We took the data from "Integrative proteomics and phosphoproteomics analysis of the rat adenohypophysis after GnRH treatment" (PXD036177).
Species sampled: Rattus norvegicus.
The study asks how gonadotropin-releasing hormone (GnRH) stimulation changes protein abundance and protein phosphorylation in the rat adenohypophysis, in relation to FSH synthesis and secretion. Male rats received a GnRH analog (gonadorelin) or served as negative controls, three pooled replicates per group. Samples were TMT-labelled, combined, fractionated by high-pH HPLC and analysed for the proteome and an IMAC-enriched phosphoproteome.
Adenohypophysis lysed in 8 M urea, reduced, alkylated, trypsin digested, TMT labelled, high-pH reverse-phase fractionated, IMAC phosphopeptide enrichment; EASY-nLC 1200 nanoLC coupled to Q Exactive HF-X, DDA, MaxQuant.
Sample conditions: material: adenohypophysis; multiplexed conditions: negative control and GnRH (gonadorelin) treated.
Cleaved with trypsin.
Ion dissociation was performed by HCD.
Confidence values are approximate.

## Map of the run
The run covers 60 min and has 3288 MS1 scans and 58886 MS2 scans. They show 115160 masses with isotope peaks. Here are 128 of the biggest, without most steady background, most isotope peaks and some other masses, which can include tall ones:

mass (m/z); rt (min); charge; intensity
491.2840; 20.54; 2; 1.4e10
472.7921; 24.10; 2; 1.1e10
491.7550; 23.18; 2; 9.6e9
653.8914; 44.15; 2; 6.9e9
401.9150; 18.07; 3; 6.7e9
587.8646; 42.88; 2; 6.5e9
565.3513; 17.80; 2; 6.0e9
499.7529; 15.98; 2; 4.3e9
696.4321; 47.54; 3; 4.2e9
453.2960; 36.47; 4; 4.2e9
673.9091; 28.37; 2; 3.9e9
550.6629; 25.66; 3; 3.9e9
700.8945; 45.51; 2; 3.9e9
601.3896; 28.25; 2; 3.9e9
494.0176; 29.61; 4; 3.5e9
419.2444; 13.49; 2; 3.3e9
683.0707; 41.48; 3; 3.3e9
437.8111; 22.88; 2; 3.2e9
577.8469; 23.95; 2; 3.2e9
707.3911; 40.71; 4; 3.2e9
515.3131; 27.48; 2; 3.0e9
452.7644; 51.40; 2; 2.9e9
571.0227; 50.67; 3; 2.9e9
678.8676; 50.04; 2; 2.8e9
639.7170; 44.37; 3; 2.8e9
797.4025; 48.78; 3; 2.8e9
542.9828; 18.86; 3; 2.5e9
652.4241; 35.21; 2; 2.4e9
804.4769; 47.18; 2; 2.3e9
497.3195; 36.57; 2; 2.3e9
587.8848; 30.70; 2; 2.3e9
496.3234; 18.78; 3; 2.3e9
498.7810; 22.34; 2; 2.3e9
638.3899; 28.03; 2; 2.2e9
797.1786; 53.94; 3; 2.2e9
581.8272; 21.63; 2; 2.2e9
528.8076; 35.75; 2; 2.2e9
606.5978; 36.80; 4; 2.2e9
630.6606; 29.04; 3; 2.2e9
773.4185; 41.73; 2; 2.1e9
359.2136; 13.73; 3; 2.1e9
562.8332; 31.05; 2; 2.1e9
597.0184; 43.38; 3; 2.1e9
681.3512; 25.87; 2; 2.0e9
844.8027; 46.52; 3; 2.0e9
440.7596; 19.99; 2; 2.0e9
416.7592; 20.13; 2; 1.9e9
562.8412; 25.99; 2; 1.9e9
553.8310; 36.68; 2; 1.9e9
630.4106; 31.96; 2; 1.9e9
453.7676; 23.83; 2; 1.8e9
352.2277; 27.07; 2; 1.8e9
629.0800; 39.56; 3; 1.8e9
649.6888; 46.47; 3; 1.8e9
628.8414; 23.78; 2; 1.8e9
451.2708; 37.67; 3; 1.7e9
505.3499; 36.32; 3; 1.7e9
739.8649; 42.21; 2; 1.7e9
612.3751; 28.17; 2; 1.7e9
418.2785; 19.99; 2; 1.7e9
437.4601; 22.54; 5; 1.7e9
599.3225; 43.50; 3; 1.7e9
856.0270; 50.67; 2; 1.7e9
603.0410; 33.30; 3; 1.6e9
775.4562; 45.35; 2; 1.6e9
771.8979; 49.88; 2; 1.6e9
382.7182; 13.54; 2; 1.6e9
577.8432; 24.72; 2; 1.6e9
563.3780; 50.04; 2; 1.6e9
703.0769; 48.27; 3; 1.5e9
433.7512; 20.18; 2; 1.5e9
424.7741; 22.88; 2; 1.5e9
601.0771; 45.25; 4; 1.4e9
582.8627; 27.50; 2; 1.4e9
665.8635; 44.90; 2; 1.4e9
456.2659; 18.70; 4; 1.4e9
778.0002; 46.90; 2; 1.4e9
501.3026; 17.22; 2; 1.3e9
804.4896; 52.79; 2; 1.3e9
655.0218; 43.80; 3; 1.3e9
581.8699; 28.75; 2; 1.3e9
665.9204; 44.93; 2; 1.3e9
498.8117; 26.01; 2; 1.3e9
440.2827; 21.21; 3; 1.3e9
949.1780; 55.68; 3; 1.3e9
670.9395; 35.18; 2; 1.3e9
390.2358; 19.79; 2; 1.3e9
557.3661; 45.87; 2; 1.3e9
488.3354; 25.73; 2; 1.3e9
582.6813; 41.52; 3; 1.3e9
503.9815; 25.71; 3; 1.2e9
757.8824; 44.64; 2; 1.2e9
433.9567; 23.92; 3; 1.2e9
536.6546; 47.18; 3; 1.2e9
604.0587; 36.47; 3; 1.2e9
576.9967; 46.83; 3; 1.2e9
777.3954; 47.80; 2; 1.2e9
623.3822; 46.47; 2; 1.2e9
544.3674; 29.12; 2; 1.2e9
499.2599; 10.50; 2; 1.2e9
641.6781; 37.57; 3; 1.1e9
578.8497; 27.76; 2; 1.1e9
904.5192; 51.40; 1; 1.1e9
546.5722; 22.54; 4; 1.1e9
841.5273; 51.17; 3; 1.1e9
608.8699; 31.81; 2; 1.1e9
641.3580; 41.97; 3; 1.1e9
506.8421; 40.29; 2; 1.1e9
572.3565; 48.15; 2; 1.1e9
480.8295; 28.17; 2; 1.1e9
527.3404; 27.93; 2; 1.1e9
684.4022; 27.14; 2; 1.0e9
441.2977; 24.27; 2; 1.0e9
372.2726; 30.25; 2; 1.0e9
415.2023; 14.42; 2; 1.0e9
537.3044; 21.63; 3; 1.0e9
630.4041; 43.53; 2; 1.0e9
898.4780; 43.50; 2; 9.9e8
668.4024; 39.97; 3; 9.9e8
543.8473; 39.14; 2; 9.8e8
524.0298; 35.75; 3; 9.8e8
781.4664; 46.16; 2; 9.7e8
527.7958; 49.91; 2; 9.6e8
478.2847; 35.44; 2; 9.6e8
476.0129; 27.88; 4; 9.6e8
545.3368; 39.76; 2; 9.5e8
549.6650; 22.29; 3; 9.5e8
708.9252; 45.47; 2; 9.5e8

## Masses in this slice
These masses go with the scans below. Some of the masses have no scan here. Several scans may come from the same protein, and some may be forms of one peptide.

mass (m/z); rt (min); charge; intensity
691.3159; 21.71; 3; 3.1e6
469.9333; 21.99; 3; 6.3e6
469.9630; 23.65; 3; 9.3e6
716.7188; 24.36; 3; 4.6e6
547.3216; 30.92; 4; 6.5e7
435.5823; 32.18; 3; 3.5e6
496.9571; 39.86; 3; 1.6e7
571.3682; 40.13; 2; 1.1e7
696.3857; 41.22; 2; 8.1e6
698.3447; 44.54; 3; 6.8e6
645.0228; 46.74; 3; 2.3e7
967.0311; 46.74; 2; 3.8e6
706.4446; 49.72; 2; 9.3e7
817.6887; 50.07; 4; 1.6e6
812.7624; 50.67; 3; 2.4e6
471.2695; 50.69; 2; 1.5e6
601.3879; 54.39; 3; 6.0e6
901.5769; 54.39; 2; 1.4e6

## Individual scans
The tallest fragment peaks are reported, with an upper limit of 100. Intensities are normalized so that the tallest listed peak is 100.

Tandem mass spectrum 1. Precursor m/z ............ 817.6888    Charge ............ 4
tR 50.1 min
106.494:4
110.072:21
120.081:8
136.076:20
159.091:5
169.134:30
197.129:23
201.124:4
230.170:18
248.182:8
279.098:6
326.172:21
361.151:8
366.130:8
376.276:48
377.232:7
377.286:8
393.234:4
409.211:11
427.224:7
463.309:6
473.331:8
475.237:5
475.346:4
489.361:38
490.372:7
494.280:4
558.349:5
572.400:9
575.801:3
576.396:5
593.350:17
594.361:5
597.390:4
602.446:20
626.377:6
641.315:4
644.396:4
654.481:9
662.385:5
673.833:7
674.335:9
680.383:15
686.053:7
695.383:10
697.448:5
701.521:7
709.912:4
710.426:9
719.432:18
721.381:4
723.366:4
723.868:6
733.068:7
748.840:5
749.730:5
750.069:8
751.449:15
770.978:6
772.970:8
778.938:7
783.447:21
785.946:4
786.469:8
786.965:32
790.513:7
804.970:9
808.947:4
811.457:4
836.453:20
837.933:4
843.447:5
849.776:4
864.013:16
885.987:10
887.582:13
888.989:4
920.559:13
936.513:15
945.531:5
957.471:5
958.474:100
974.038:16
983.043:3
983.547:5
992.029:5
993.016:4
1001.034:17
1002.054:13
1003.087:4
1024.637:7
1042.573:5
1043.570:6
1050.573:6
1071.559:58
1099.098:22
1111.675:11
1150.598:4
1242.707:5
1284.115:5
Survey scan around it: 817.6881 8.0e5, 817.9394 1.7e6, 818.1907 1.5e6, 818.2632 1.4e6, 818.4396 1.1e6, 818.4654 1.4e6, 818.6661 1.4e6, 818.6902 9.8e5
Peak annotations:
mz,ion
376.28,y1
489.36,y2
602.45,y3
701.52,y4
887.58,y6
1024.64,y7
1111.68,y8
1242.71,y9
778.94,y12^2
836.45,y13^2
885.99,y14^2
936.51,y15^2
1001.03,y16^2
1050.57,y17^2
1099.10,y18^2
733.07,y18^3
393.23,b1
494.28,b2
593.35,b3
680.38,b4
843.45,b5
958.47,b6
1071.56,b7
1284.12,b21^2
992.03,y16-18^2
1150.60,b8-18
1043.57,a7
169.13,internal PV-28
197.13,internal PV
201.12,internal TV
279.10,internal YD
326.17,internal DIP
366.13,internal SYD
641.32,internal PVETVD
110.07,H immonium
136.08,Y immonium
230.17,intact tag
Sequences that fit:
1. [TMT6plex]-YTVSYDIPVETVDSNLMSHADVIIK[TMT6plex] (0.99)

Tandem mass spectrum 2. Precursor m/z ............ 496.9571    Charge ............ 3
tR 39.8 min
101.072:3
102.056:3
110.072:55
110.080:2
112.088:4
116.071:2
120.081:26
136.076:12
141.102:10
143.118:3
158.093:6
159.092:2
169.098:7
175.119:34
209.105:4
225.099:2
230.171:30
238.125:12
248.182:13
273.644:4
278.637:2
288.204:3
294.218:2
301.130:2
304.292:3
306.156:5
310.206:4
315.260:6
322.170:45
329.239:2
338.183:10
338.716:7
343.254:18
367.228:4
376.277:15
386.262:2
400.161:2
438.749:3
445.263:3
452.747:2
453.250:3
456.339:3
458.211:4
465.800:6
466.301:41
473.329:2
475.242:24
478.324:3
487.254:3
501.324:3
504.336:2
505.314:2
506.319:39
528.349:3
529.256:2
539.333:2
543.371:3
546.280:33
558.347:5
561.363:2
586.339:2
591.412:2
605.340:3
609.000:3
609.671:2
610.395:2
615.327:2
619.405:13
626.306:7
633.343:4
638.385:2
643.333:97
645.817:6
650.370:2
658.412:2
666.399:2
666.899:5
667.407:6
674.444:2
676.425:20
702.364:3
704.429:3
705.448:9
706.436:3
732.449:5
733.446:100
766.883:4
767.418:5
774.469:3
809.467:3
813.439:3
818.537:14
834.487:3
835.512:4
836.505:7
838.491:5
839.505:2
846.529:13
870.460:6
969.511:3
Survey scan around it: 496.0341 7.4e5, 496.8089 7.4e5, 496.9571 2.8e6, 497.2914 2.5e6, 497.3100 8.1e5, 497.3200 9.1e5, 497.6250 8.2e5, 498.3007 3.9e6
Peak annotations:
mz,ion
175.12,y1
338.18,y2
475.24,y3
238.13,y3^2
546.28,y4
273.64,y4^2
643.33,y5
322.17,y5^2
813.44,y7
870.46,y8
343.25,b1
506.32,b2
619.41,b3
676.43,b4
733.45,b5
846.53,b6
158.09,y1-17
458.21,y3-17
529.26,y4-17
626.31,y5-17
658.41,b4-18
315.26,a1
478.32,a2
591.41,a3
705.45,a5
818.54,a6
141.10,internal PA-28
169.10,internal PA
209.11,internal AH
301.13,internal HY
306.16,internal PAH
110.07,H immonium
112.09,R-17 immonium
136.08,Y immonium
230.17,intact tag
Sequences that fit:
1. [TMT6plex]-LYLGGLPAHYR (0.99)

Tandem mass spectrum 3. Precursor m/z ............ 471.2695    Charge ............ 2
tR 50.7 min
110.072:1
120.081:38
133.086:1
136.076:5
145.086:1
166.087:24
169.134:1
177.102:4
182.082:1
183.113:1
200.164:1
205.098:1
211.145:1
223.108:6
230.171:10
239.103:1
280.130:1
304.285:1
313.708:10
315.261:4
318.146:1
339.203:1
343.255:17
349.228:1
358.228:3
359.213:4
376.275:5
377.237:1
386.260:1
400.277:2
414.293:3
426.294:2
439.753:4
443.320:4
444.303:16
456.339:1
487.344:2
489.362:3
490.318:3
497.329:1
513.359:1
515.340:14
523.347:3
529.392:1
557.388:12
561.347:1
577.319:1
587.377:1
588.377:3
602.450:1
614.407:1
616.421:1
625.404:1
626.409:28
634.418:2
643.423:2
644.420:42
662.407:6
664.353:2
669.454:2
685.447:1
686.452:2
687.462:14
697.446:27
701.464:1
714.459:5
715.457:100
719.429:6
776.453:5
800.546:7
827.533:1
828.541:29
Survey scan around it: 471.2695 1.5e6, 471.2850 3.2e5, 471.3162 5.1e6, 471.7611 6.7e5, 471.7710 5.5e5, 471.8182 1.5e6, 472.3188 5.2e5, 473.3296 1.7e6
Peak annotations:
mz,ion
166.09,y1
223.11,y2
280.13,y3
343.26,b1
444.30,b2
515.34,b3
662.41,b4
719.43,b5
776.45,b6
205.10,y2-18
426.29,b2-18
497.33,b3-18
315.26,a1
487.34,a3
634.42,a4
120.08,F immonium
230.17,intact tag
Sequences that fit:
1. [TMT6plex]-LTAFGGF (0.99)

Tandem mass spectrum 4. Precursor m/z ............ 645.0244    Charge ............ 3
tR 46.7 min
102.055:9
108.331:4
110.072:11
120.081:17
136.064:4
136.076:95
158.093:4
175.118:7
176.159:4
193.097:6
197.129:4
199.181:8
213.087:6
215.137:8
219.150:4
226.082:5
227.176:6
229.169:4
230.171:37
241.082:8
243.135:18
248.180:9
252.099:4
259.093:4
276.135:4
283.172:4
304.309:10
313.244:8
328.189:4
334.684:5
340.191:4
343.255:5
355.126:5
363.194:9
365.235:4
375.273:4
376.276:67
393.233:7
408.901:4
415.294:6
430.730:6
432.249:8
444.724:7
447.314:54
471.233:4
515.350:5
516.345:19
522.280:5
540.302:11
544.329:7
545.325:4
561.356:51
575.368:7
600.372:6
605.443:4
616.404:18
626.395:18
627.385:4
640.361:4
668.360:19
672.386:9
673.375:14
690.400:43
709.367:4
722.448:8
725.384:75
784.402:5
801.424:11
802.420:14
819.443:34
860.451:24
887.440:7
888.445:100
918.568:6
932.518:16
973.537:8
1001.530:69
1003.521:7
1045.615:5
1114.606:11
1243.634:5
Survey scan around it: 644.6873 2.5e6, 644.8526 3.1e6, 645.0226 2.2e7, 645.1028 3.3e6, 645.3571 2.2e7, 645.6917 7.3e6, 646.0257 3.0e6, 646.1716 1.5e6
Peak annotations:
mz,ion
376.28,y1
447.31,y2
561.36,y3
690.40,y4
819.44,y5
932.52,y6
1045.62,y7
393.23,b1
540.30,b2
668.36,b3
725.38,b4
888.45,b5
1001.53,b6
1114.61,b7
544.33,y3-17
672.39,y4-18
673.38,y4-17
801.42,y5-18
802.42,y5-17
365.24,a1
640.36,a3
860.45,a5
973.54,a6
199.18,internal LL-28
215.14,internal LE-28
227.18,internal LL
241.08,internal EE-18
243.14,internal LE
259.09,internal EE
276.14,internal FQ
102.06,E immonium
120.08,F immonium
136.08,Y immonium
230.17,intact tag
Sequences that fit:
1. [TMT6plex]-YFQGYLLEENAK[TMT6plex] (0.99)

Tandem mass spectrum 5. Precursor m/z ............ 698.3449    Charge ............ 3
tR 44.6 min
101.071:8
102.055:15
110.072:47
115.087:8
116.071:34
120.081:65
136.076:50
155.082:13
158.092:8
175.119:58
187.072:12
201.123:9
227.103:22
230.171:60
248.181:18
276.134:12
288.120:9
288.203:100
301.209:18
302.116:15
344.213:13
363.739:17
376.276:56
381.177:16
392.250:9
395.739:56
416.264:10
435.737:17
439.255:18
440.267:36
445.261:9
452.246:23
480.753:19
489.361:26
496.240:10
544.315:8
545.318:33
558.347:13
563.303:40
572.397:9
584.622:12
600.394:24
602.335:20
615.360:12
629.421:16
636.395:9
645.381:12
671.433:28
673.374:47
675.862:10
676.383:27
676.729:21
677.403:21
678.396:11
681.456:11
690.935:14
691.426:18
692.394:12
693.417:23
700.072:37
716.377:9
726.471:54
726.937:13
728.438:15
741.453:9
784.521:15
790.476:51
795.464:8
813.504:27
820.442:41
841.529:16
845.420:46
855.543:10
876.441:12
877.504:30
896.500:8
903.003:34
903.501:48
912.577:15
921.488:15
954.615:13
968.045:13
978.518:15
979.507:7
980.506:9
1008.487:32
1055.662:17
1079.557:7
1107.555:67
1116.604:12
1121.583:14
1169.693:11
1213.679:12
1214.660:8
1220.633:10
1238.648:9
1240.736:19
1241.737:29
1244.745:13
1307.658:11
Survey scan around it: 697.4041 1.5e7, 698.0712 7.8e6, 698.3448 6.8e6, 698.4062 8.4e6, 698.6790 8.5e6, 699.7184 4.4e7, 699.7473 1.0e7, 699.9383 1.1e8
Peak annotations:
mz,ion
116.07,y1
496.24,y5
301.21,b1
563.30,b3
676.38,b4
435.74,b6^2
1116.60,b8
675.86,b10^2
876.44,b14^2
227.10,y2-18
381.18,y4-18
102.06,E immonium
110.07,H immonium
120.08,F immonium
230.17,intact tag
Sequences that fit:
1. [TMT6plex]-AFDLHGVFPHSC[Carbamidomethyl]PGPEP (0.99)

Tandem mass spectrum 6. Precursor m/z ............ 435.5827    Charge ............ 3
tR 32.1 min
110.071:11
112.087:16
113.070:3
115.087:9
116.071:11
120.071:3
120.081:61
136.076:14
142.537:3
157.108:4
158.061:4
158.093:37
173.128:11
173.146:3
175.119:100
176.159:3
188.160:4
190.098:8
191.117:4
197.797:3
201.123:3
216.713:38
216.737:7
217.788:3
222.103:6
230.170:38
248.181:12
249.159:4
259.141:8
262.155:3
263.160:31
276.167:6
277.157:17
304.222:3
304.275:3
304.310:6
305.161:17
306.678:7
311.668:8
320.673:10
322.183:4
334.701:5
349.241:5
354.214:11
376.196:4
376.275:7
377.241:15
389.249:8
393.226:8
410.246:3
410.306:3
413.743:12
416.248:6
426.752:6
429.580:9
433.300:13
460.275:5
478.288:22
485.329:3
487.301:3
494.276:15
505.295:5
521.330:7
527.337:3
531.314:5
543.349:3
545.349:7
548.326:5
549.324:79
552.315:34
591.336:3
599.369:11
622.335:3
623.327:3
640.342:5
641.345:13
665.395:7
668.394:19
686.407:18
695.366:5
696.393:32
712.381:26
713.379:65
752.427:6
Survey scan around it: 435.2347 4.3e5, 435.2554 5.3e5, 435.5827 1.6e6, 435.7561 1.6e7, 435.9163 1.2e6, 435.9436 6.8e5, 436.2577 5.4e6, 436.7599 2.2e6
Peak annotations:
mz,ion
175.12,y1
276.17,y2
389.25,y3
552.32,y4
665.40,y5
752.43,y6
416.25,b1
277.16,b2^2
640.34,b3
320.67,b3^2
157.11,y1-18
158.09,y1-17
259.14,y2-17
622.34,b3-18
311.67,b3-18^2
429.58,p-18^3
110.07,H immonium
112.09,R-17 immonium
136.08,Y immonium
230.17,intact tag
Sequences that fit:
1. [TMT6plex]-WHSIYITR (0.99)

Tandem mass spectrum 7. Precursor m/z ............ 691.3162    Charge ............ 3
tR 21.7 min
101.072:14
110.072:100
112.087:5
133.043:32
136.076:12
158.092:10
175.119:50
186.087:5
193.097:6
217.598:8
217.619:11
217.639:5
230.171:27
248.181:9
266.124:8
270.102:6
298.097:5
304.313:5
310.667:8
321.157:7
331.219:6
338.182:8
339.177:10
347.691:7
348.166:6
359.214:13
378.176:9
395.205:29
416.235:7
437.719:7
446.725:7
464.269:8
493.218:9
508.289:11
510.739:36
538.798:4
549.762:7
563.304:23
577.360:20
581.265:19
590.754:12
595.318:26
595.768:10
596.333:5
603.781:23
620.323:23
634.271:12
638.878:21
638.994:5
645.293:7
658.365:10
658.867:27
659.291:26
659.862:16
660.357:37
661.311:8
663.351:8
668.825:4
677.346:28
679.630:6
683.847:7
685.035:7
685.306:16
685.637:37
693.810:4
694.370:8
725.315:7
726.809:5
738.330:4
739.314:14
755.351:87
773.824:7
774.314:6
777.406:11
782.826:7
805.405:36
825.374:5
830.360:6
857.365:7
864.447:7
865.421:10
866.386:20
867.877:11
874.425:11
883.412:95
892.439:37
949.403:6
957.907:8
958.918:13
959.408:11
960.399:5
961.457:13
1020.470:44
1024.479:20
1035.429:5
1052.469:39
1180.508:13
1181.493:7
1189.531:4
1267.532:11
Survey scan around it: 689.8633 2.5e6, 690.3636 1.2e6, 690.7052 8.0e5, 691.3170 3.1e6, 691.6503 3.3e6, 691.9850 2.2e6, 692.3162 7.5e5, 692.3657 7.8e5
Peak annotations:
mz,ion
175.12,y1
338.18,y2
395.21,y3
508.29,y4
595.32,y5
755.35,y6
378.18,y6^2
883.41,y7
1020.47,y8
510.74,y8^2
1180.51,y9
590.75,y9^2
1267.53,y10
634.27,y10^2
726.81,y12^2
857.37,y15^2
359.21,b1
416.24,b2
563.30,b3
620.32,b4
677.35,b5
805.41,b6
892.44,b7
1052.47,b8
1189.53,b9
659.29,b10^2
739.31,b11^2
782.83,b12^2
867.88,b14^2
158.09,y1-17
321.16,y2-17
738.33,y6-17
866.39,y7-17
874.43,b7-18
773.82,b12-18^2
774.31,b12-17^2
830.36,b13-18^2
331.22,a1
777.41,a6
864.45,a7
1024.48,a8
685.31,p-18^3
685.64,p-17^3
186.09,internal GQ
266.12,internal HQ
270.10,internal C[Carbamidomethyl]H-28
298.10,internal C[Carbamidomethyl]H
101.07,Q immonium
110.07,H immonium
112.09,R-17 immonium
133.04,C(cam) immonium
136.08,Y immonium
230.17,intact tag
Sequences that fit:
1. [TMT6plex]-EGFGGQSC[Carbamidomethyl]HQC[Carbamidomethyl]SLGYR (0.99)

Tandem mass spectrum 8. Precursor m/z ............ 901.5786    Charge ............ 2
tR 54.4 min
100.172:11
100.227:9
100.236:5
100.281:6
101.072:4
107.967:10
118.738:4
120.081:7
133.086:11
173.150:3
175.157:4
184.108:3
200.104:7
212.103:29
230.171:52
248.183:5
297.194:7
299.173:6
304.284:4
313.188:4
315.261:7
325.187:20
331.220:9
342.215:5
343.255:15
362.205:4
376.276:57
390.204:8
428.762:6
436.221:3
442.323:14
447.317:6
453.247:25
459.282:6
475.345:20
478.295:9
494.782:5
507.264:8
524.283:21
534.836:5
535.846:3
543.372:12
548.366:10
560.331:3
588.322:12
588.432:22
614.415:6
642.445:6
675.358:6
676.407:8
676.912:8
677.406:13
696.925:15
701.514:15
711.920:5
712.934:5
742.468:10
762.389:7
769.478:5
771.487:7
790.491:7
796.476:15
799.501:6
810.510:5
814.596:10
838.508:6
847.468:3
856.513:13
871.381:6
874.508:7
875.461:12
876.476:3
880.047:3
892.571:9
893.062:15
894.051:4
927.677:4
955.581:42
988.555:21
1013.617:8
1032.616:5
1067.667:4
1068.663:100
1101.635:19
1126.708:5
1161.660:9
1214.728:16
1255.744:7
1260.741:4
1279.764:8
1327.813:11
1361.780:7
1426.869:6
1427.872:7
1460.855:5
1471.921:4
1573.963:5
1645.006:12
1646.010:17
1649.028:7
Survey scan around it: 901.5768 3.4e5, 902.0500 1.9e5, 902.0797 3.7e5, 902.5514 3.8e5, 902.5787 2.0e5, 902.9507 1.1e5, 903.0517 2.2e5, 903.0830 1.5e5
Peak annotations:
mz,ion
376.28,y1
475.35,y2
588.43,y3
701.51,y4
814.60,y5
927.68,y6
1471.92,y11
331.22,b1
459.28,b2
588.32,b3
675.36,b4
762.39,b5
875.46,b6
988.56,b7
1101.64,b8
1214.73,b9
1327.81,b10
1426.87,b11
560.33,a3
892.57,p-18^2
893.06,p-17^2
101.07,Q immonium
230.17,intact tag
1427.87,b11+i
Sequences that fit:
1. [TMT6plex]-TQESSLLLLLVK[TMT6plex] (0.99)

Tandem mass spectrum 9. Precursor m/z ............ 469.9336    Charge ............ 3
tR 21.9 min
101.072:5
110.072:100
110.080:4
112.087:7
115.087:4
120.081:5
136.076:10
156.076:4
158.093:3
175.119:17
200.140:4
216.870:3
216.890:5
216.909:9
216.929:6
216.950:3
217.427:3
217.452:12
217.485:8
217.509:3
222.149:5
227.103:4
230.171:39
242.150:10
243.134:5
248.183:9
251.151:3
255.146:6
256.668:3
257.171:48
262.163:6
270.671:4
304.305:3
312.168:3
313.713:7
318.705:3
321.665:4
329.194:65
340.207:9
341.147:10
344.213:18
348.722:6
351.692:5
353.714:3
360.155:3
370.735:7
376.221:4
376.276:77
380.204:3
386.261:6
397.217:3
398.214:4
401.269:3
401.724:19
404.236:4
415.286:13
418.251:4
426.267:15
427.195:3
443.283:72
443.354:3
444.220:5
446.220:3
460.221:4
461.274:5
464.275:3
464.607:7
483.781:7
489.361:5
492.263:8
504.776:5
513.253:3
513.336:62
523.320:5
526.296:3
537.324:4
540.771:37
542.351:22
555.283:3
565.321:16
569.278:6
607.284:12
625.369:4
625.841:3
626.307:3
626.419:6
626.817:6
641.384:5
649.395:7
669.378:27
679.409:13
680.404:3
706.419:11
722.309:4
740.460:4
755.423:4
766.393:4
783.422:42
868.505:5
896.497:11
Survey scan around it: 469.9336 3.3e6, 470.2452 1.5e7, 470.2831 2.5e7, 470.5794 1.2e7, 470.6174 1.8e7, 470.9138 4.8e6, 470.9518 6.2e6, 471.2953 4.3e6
Peak annotations:
mz,ion
376.28,y1
489.36,y2
649.40,y3
706.42,y4
353.71,y4^2
418.25,b2
565.32,b3
351.69,b4^2
380.20,b5^2
460.22,b6^2
537.32,a3
110.07,H immonium
120.08,F immonium
230.17,intact tag
Sequences that fit:
1. [TMT6plex]-TSFHGC[Carbamidomethyl]IK[TMT6plex] (0.99)
Further peaks fit a co-eluting peptide: [TMT6plex]-NVPENLHK[TMT6plex], charge 3, m/z 470.28; its peaks: b2 443.28, y2 513.34, y3 626.42, b4 669.38, y4 740.46, b5 783.42

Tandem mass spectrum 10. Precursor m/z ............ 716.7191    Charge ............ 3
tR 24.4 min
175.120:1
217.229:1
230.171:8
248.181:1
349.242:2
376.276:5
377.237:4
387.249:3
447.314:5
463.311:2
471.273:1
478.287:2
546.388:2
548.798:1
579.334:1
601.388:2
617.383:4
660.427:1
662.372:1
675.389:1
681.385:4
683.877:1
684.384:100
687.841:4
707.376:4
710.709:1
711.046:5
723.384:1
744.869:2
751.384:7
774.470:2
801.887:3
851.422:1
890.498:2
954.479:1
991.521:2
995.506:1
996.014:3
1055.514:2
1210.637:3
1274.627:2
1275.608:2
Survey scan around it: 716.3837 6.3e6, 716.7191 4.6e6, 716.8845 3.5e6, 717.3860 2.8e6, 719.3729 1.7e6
Peak annotations:
mz,ion
376.28,y1
447.31,y2
546.39,y3
660.43,y4
774.47,y5
387.25,b3^2
548.80,b5^2
687.84,b7^2
744.87,b8^2
801.89,b9^2
851.42,b10^2
710.71,p-18^3
711.05,p-17^3
230.17,intact tag
Sequences that fit:
1. [TMT6plex]-AK[TMT6plex]DC[Carbamidomethyl]YYDNNVAK[TMT6plex] (0.99)
Further peaks fit a co-eluting peptide: [TMT6plex]-FTTGDAM[Oxidation]SK[TMT6plex], charge 2, m/z 716.38; its peaks: y2 463.31, b2 478.29, b3 579.33, y4 681.39, b5 751.38, y7 954.48

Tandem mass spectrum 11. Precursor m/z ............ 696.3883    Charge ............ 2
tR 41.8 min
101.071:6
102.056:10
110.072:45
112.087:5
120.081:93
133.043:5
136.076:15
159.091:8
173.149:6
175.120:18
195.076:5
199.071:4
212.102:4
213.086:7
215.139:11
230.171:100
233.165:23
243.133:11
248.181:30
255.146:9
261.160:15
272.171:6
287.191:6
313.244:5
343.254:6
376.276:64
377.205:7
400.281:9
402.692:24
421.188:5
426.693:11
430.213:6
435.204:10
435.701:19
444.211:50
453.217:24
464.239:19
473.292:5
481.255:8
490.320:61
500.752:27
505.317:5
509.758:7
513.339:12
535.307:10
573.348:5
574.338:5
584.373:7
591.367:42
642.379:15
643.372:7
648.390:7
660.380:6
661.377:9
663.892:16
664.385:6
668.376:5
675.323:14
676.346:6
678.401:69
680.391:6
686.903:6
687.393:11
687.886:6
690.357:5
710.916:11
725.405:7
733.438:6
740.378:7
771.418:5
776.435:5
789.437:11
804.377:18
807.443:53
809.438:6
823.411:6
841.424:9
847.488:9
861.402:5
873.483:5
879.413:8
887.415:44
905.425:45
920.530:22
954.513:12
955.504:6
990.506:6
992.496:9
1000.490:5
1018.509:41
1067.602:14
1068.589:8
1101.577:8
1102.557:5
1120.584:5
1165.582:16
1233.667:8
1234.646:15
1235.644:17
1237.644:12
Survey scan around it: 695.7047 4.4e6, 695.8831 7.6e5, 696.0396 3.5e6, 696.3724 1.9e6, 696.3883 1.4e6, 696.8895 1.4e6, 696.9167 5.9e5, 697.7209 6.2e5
Peak annotations:
mz,ion
175.12,y1
272.17,y2
879.41,y7
992.50,y8
287.19,b1
733.44,b5
847.49,b6
255.15,y2-17
112.09,R-17 immonium
133.04,C(cam) immonium
136.08,Y immonium
230.17,intact tag
Sequences that fit:
1. [TMT6plex]-GILGYNIC[Carbamidomethyl]PR (0.90)

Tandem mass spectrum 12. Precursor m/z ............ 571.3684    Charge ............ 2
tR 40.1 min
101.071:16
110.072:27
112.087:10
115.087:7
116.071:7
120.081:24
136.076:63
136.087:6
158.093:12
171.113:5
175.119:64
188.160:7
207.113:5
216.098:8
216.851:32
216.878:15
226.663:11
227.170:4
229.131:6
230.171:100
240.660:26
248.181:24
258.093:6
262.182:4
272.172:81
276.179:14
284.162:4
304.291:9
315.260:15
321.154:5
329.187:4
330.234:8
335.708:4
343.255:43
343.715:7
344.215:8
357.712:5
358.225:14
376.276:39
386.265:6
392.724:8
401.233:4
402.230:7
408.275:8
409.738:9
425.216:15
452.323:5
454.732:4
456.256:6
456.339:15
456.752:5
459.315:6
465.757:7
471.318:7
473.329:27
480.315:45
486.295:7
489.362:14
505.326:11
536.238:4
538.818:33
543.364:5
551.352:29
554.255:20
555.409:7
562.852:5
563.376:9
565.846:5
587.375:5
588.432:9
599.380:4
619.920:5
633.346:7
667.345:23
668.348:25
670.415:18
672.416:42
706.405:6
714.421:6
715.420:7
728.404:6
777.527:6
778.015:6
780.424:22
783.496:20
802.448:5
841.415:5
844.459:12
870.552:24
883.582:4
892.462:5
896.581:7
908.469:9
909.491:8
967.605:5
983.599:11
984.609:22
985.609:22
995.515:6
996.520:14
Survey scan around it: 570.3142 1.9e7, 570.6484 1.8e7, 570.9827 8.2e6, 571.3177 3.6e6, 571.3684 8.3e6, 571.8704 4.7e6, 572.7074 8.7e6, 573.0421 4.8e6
Peak annotations:
mz,ion
175.12,y1
543.36,y5
358.23,b1
471.32,b2
599.38,b3
670.42,b4
783.50,b5
896.58,b6
967.61,b7
158.09,y1-17
229.13,y2-17
330.23,a1
562.85,p-17^2
101.07,Q immonium
112.09,R-17 immonium
230.17,intact tag
Sequences that fit:
1. [TMT6plex]-QLQALLAR (0.90)
Further peaks fit a co-eluting peptide: [TMT6plex]-IHAYSQLLESYR, charge 3, m/z 570.31; its peaks: y3 425.22, b2 480.32, b3 551.35, y5 667.35, b4 714.42, y6 780.42, y8 995.52

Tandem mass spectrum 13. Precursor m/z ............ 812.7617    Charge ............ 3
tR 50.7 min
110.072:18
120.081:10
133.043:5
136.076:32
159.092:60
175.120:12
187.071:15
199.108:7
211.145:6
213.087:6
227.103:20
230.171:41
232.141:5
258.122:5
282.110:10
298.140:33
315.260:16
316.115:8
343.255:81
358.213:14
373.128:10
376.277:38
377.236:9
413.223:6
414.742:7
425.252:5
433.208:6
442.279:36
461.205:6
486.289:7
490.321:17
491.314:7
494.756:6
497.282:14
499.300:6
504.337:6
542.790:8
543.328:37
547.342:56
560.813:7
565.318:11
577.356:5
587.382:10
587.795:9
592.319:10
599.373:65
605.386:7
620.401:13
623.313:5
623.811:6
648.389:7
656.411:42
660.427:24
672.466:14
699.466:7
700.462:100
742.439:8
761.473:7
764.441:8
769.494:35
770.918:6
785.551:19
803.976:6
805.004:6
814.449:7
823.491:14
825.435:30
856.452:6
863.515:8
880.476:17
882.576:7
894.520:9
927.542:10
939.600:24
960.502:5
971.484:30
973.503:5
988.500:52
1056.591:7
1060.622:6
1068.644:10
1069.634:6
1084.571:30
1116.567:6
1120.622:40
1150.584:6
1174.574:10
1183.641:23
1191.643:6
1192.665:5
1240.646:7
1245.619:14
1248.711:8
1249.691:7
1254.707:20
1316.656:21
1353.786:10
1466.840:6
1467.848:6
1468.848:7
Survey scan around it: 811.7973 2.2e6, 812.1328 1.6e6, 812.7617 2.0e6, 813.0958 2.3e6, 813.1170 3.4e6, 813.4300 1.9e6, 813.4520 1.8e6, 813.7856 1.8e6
Peak annotations:
mz,ion
376.28,y1
490.32,y2
547.34,y3
660.43,y4
823.49,y5
894.52,y6
1120.62,y8
560.81,y8^2
1191.64,y9
377.24,b1
565.32,b3
825.44,b5
988.50,b6
1174.57,b7
1245.62,b8
1316.66,b9
971.48,y15-17^2
960.50,a6
298.14,internal APE
461.21,internal PEAY
120.08,F immonium
136.08,Y immonium
159.09,W immonium
230.17,intact tag
Sequences that fit:
1. [TMT6plex]-FTSPYYWAAPEAYLGNK[TMT6plex] (0.99)
Further peaks fit a co-eluting peptide: [TMT6plex]-FLSAIVSSVDK[TMT6plex], charge 2, m/z 812.49; its peaks: b3 577.36, b4 648.39, b5 761.47, y5 764.44, b10 1248.71

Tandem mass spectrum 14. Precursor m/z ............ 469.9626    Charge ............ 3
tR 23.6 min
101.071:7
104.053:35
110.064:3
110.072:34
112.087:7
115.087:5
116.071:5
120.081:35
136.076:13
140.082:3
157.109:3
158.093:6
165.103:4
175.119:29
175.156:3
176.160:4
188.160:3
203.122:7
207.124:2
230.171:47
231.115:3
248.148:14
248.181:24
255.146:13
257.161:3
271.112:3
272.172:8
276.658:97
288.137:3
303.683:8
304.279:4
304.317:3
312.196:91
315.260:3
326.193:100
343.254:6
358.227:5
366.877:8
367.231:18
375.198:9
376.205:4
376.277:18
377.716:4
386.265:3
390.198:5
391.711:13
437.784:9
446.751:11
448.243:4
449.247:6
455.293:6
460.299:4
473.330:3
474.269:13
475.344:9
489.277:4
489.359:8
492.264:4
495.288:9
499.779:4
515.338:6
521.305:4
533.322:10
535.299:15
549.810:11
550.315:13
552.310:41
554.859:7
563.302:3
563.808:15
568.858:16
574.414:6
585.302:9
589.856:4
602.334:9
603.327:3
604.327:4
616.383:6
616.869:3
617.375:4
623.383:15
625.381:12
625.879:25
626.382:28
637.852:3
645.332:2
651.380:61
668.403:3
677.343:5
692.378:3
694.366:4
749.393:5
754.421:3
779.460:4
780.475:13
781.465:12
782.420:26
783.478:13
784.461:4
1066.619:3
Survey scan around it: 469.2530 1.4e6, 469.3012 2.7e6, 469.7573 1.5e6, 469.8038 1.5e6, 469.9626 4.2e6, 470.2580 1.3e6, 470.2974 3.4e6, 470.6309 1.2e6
Peak annotations:
mz,ion
175.12,y1
272.17,y2
533.32,y7^2
343.25,b1
515.34,b3
616.38,b4
779.46,b5
568.86,b6^2
617.38,b7^2
157.11,y1-18
158.09,y1-17
255.15,y2-17
315.26,a1
112.09,R-17 immonium
136.08,Y immonium
230.17,intact tag
Sequences that fit:
1. [TMT6plex]-ITATYK[TMT6plex]PR (0.80)

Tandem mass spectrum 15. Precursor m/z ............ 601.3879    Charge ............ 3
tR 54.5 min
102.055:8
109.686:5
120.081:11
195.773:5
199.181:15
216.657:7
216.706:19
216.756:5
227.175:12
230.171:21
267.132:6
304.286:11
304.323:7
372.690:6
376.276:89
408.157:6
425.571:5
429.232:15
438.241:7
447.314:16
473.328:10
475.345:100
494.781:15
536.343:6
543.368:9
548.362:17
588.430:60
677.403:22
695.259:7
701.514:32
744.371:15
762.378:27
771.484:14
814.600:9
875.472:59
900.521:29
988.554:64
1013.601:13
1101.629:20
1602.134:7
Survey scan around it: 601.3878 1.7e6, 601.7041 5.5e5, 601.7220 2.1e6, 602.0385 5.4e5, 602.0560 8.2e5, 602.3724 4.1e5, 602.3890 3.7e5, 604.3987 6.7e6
Same neutral mass as scan 8, at another charge and at about the same time. The peaks in common include scan 8's b6, b7, b8, y1, y2, y3, y4 and y5.
Peak annotations:
mz,ion
376.28,y1
475.35,y2
588.43,y3
701.51,y4
814.60,y5
762.38,b5
875.47,b6
988.55,b7
1101.63,b8
744.37,b5-18
199.18,internal LL-28
227.18,internal LL
102.06,E immonium
230.17,intact tag
Sequences that fit:
1. [TMT6plex]-TQESSLLLLLVK[TMT6plex] (0.99)

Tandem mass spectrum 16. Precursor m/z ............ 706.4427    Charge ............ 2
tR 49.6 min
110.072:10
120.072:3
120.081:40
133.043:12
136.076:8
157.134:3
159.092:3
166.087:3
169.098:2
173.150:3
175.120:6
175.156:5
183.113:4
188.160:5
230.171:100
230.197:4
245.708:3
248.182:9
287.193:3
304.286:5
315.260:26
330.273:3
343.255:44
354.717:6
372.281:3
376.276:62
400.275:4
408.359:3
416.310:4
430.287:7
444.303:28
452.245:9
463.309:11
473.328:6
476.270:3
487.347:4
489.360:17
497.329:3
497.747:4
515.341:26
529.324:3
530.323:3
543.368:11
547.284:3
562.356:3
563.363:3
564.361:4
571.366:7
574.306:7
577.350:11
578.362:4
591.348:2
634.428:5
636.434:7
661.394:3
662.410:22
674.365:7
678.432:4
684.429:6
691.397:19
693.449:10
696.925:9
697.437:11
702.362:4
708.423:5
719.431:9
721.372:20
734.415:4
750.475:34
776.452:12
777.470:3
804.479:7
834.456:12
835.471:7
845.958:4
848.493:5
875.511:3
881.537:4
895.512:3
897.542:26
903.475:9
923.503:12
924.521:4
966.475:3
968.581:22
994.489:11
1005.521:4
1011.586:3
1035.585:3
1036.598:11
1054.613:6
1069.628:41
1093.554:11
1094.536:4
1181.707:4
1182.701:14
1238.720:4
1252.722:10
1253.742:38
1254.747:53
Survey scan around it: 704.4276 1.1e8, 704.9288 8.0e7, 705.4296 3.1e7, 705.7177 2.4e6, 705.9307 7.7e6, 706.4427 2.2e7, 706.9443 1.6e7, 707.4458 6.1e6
Compared with scan 3, the neutral mass is about 470.35 Da heavier. Shared peaks include that scan's b1, b2, b3, b4, b5 and b6. Moved by the same mass: scan 3's y1 to 636.43 (y3 here), y2 to 693.45 (y4 here), y3 to 750.48 (y5 here).
Peak annotations:
mz,ion
376.28,y1
489.36,y2
636.43,y3
693.45,y4
750.48,y5
897.54,y6
968.58,y7
1069.63,y8
343.26,b1
444.30,b2
515.34,b3
662.41,b4
719.43,b5
776.45,b6
1036.60,b8
497.33,b3-18
315.26,a1
416.31,a2
487.35,a3
697.44,p-18^2
120.08,F immonium
230.17,intact tag
Sequences that fit:
1. [TMT6plex]-LTAFGGFLK[TMT6plex] (0.99)

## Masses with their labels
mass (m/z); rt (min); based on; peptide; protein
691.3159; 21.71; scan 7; [TMT6plex]-EGFGGQSC[Carbamidomethyl]HQC[Carbamidomethyl]SLGYR; Lama1
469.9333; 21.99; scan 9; [TMT6plex]-TSFHGC[Carbamidomethyl]IK[TMT6plex]; Lama1
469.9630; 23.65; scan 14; [TMT6plex]-ITATYK[TMT6plex]PR (uncertain); Lama1, if the peptide is right
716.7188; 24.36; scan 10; [TMT6plex]-AK[TMT6plex]DC[Carbamidomethyl]YYDNNVAK[TMT6plex]; Lama1
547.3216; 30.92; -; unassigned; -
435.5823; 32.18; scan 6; [TMT6plex]-WHSIYITR; Lama1
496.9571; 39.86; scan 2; [TMT6plex]-LYLGGLPAHYR; Lama1
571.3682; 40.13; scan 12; [TMT6plex]-QLQALLAR; Synpo
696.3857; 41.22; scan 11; [TMT6plex]-GILGYNIC[Carbamidomethyl]PR; Synpo
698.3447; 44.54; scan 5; [TMT6plex]-AFDLHGVFPHSC[Carbamidomethyl]PGPEP; Lama1
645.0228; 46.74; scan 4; [TMT6plex]-YFQGYLLEENAK[TMT6plex]; Lama1
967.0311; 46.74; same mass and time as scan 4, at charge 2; [TMT6plex]-YFQGYLLEENAK[TMT6plex]; Lama1
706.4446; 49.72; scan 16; [TMT6plex]-LTAFGGFLK[TMT6plex]; Lama1
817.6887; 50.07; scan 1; [TMT6plex]-YTVSYDIPVETVDSNLMSHADVIIK[TMT6plex]; Lama1
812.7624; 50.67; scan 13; [TMT6plex]-FTSPYYWAAPEAYLGNK[TMT6plex]; Lama1
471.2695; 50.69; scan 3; [TMT6plex]-LTAFGGF; Lama1
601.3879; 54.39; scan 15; [TMT6plex]-TQESSLLLLLVK[TMT6plex]; Lama1
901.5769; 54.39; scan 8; [TMT6plex]-TQESSLLLLLVK[TMT6plex]; Lama1

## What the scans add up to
- Scans 1, 2, 3, 4, 5, 6, 7, 8, 9, 10, 13, 15 and 16: 12 peptides of Basement membrane-specific heparan sulfate proteoglycan core protein (Lama1, D4A409). These scans cover residues 340-351, 570-620, 1074-1089, 1607-1618, 1782-1793, 2208-2215, 2647-2654, 2844-2854 and 3067-3083 of its 3083 residues. Scan 14 may belong here too.
- Scans 11 and 12: 2 peptides of Myozenin 3 (Synpo, A0A8I6AKF5). These scans cover residues 883-890 and 999-1008 of its 1029 residues.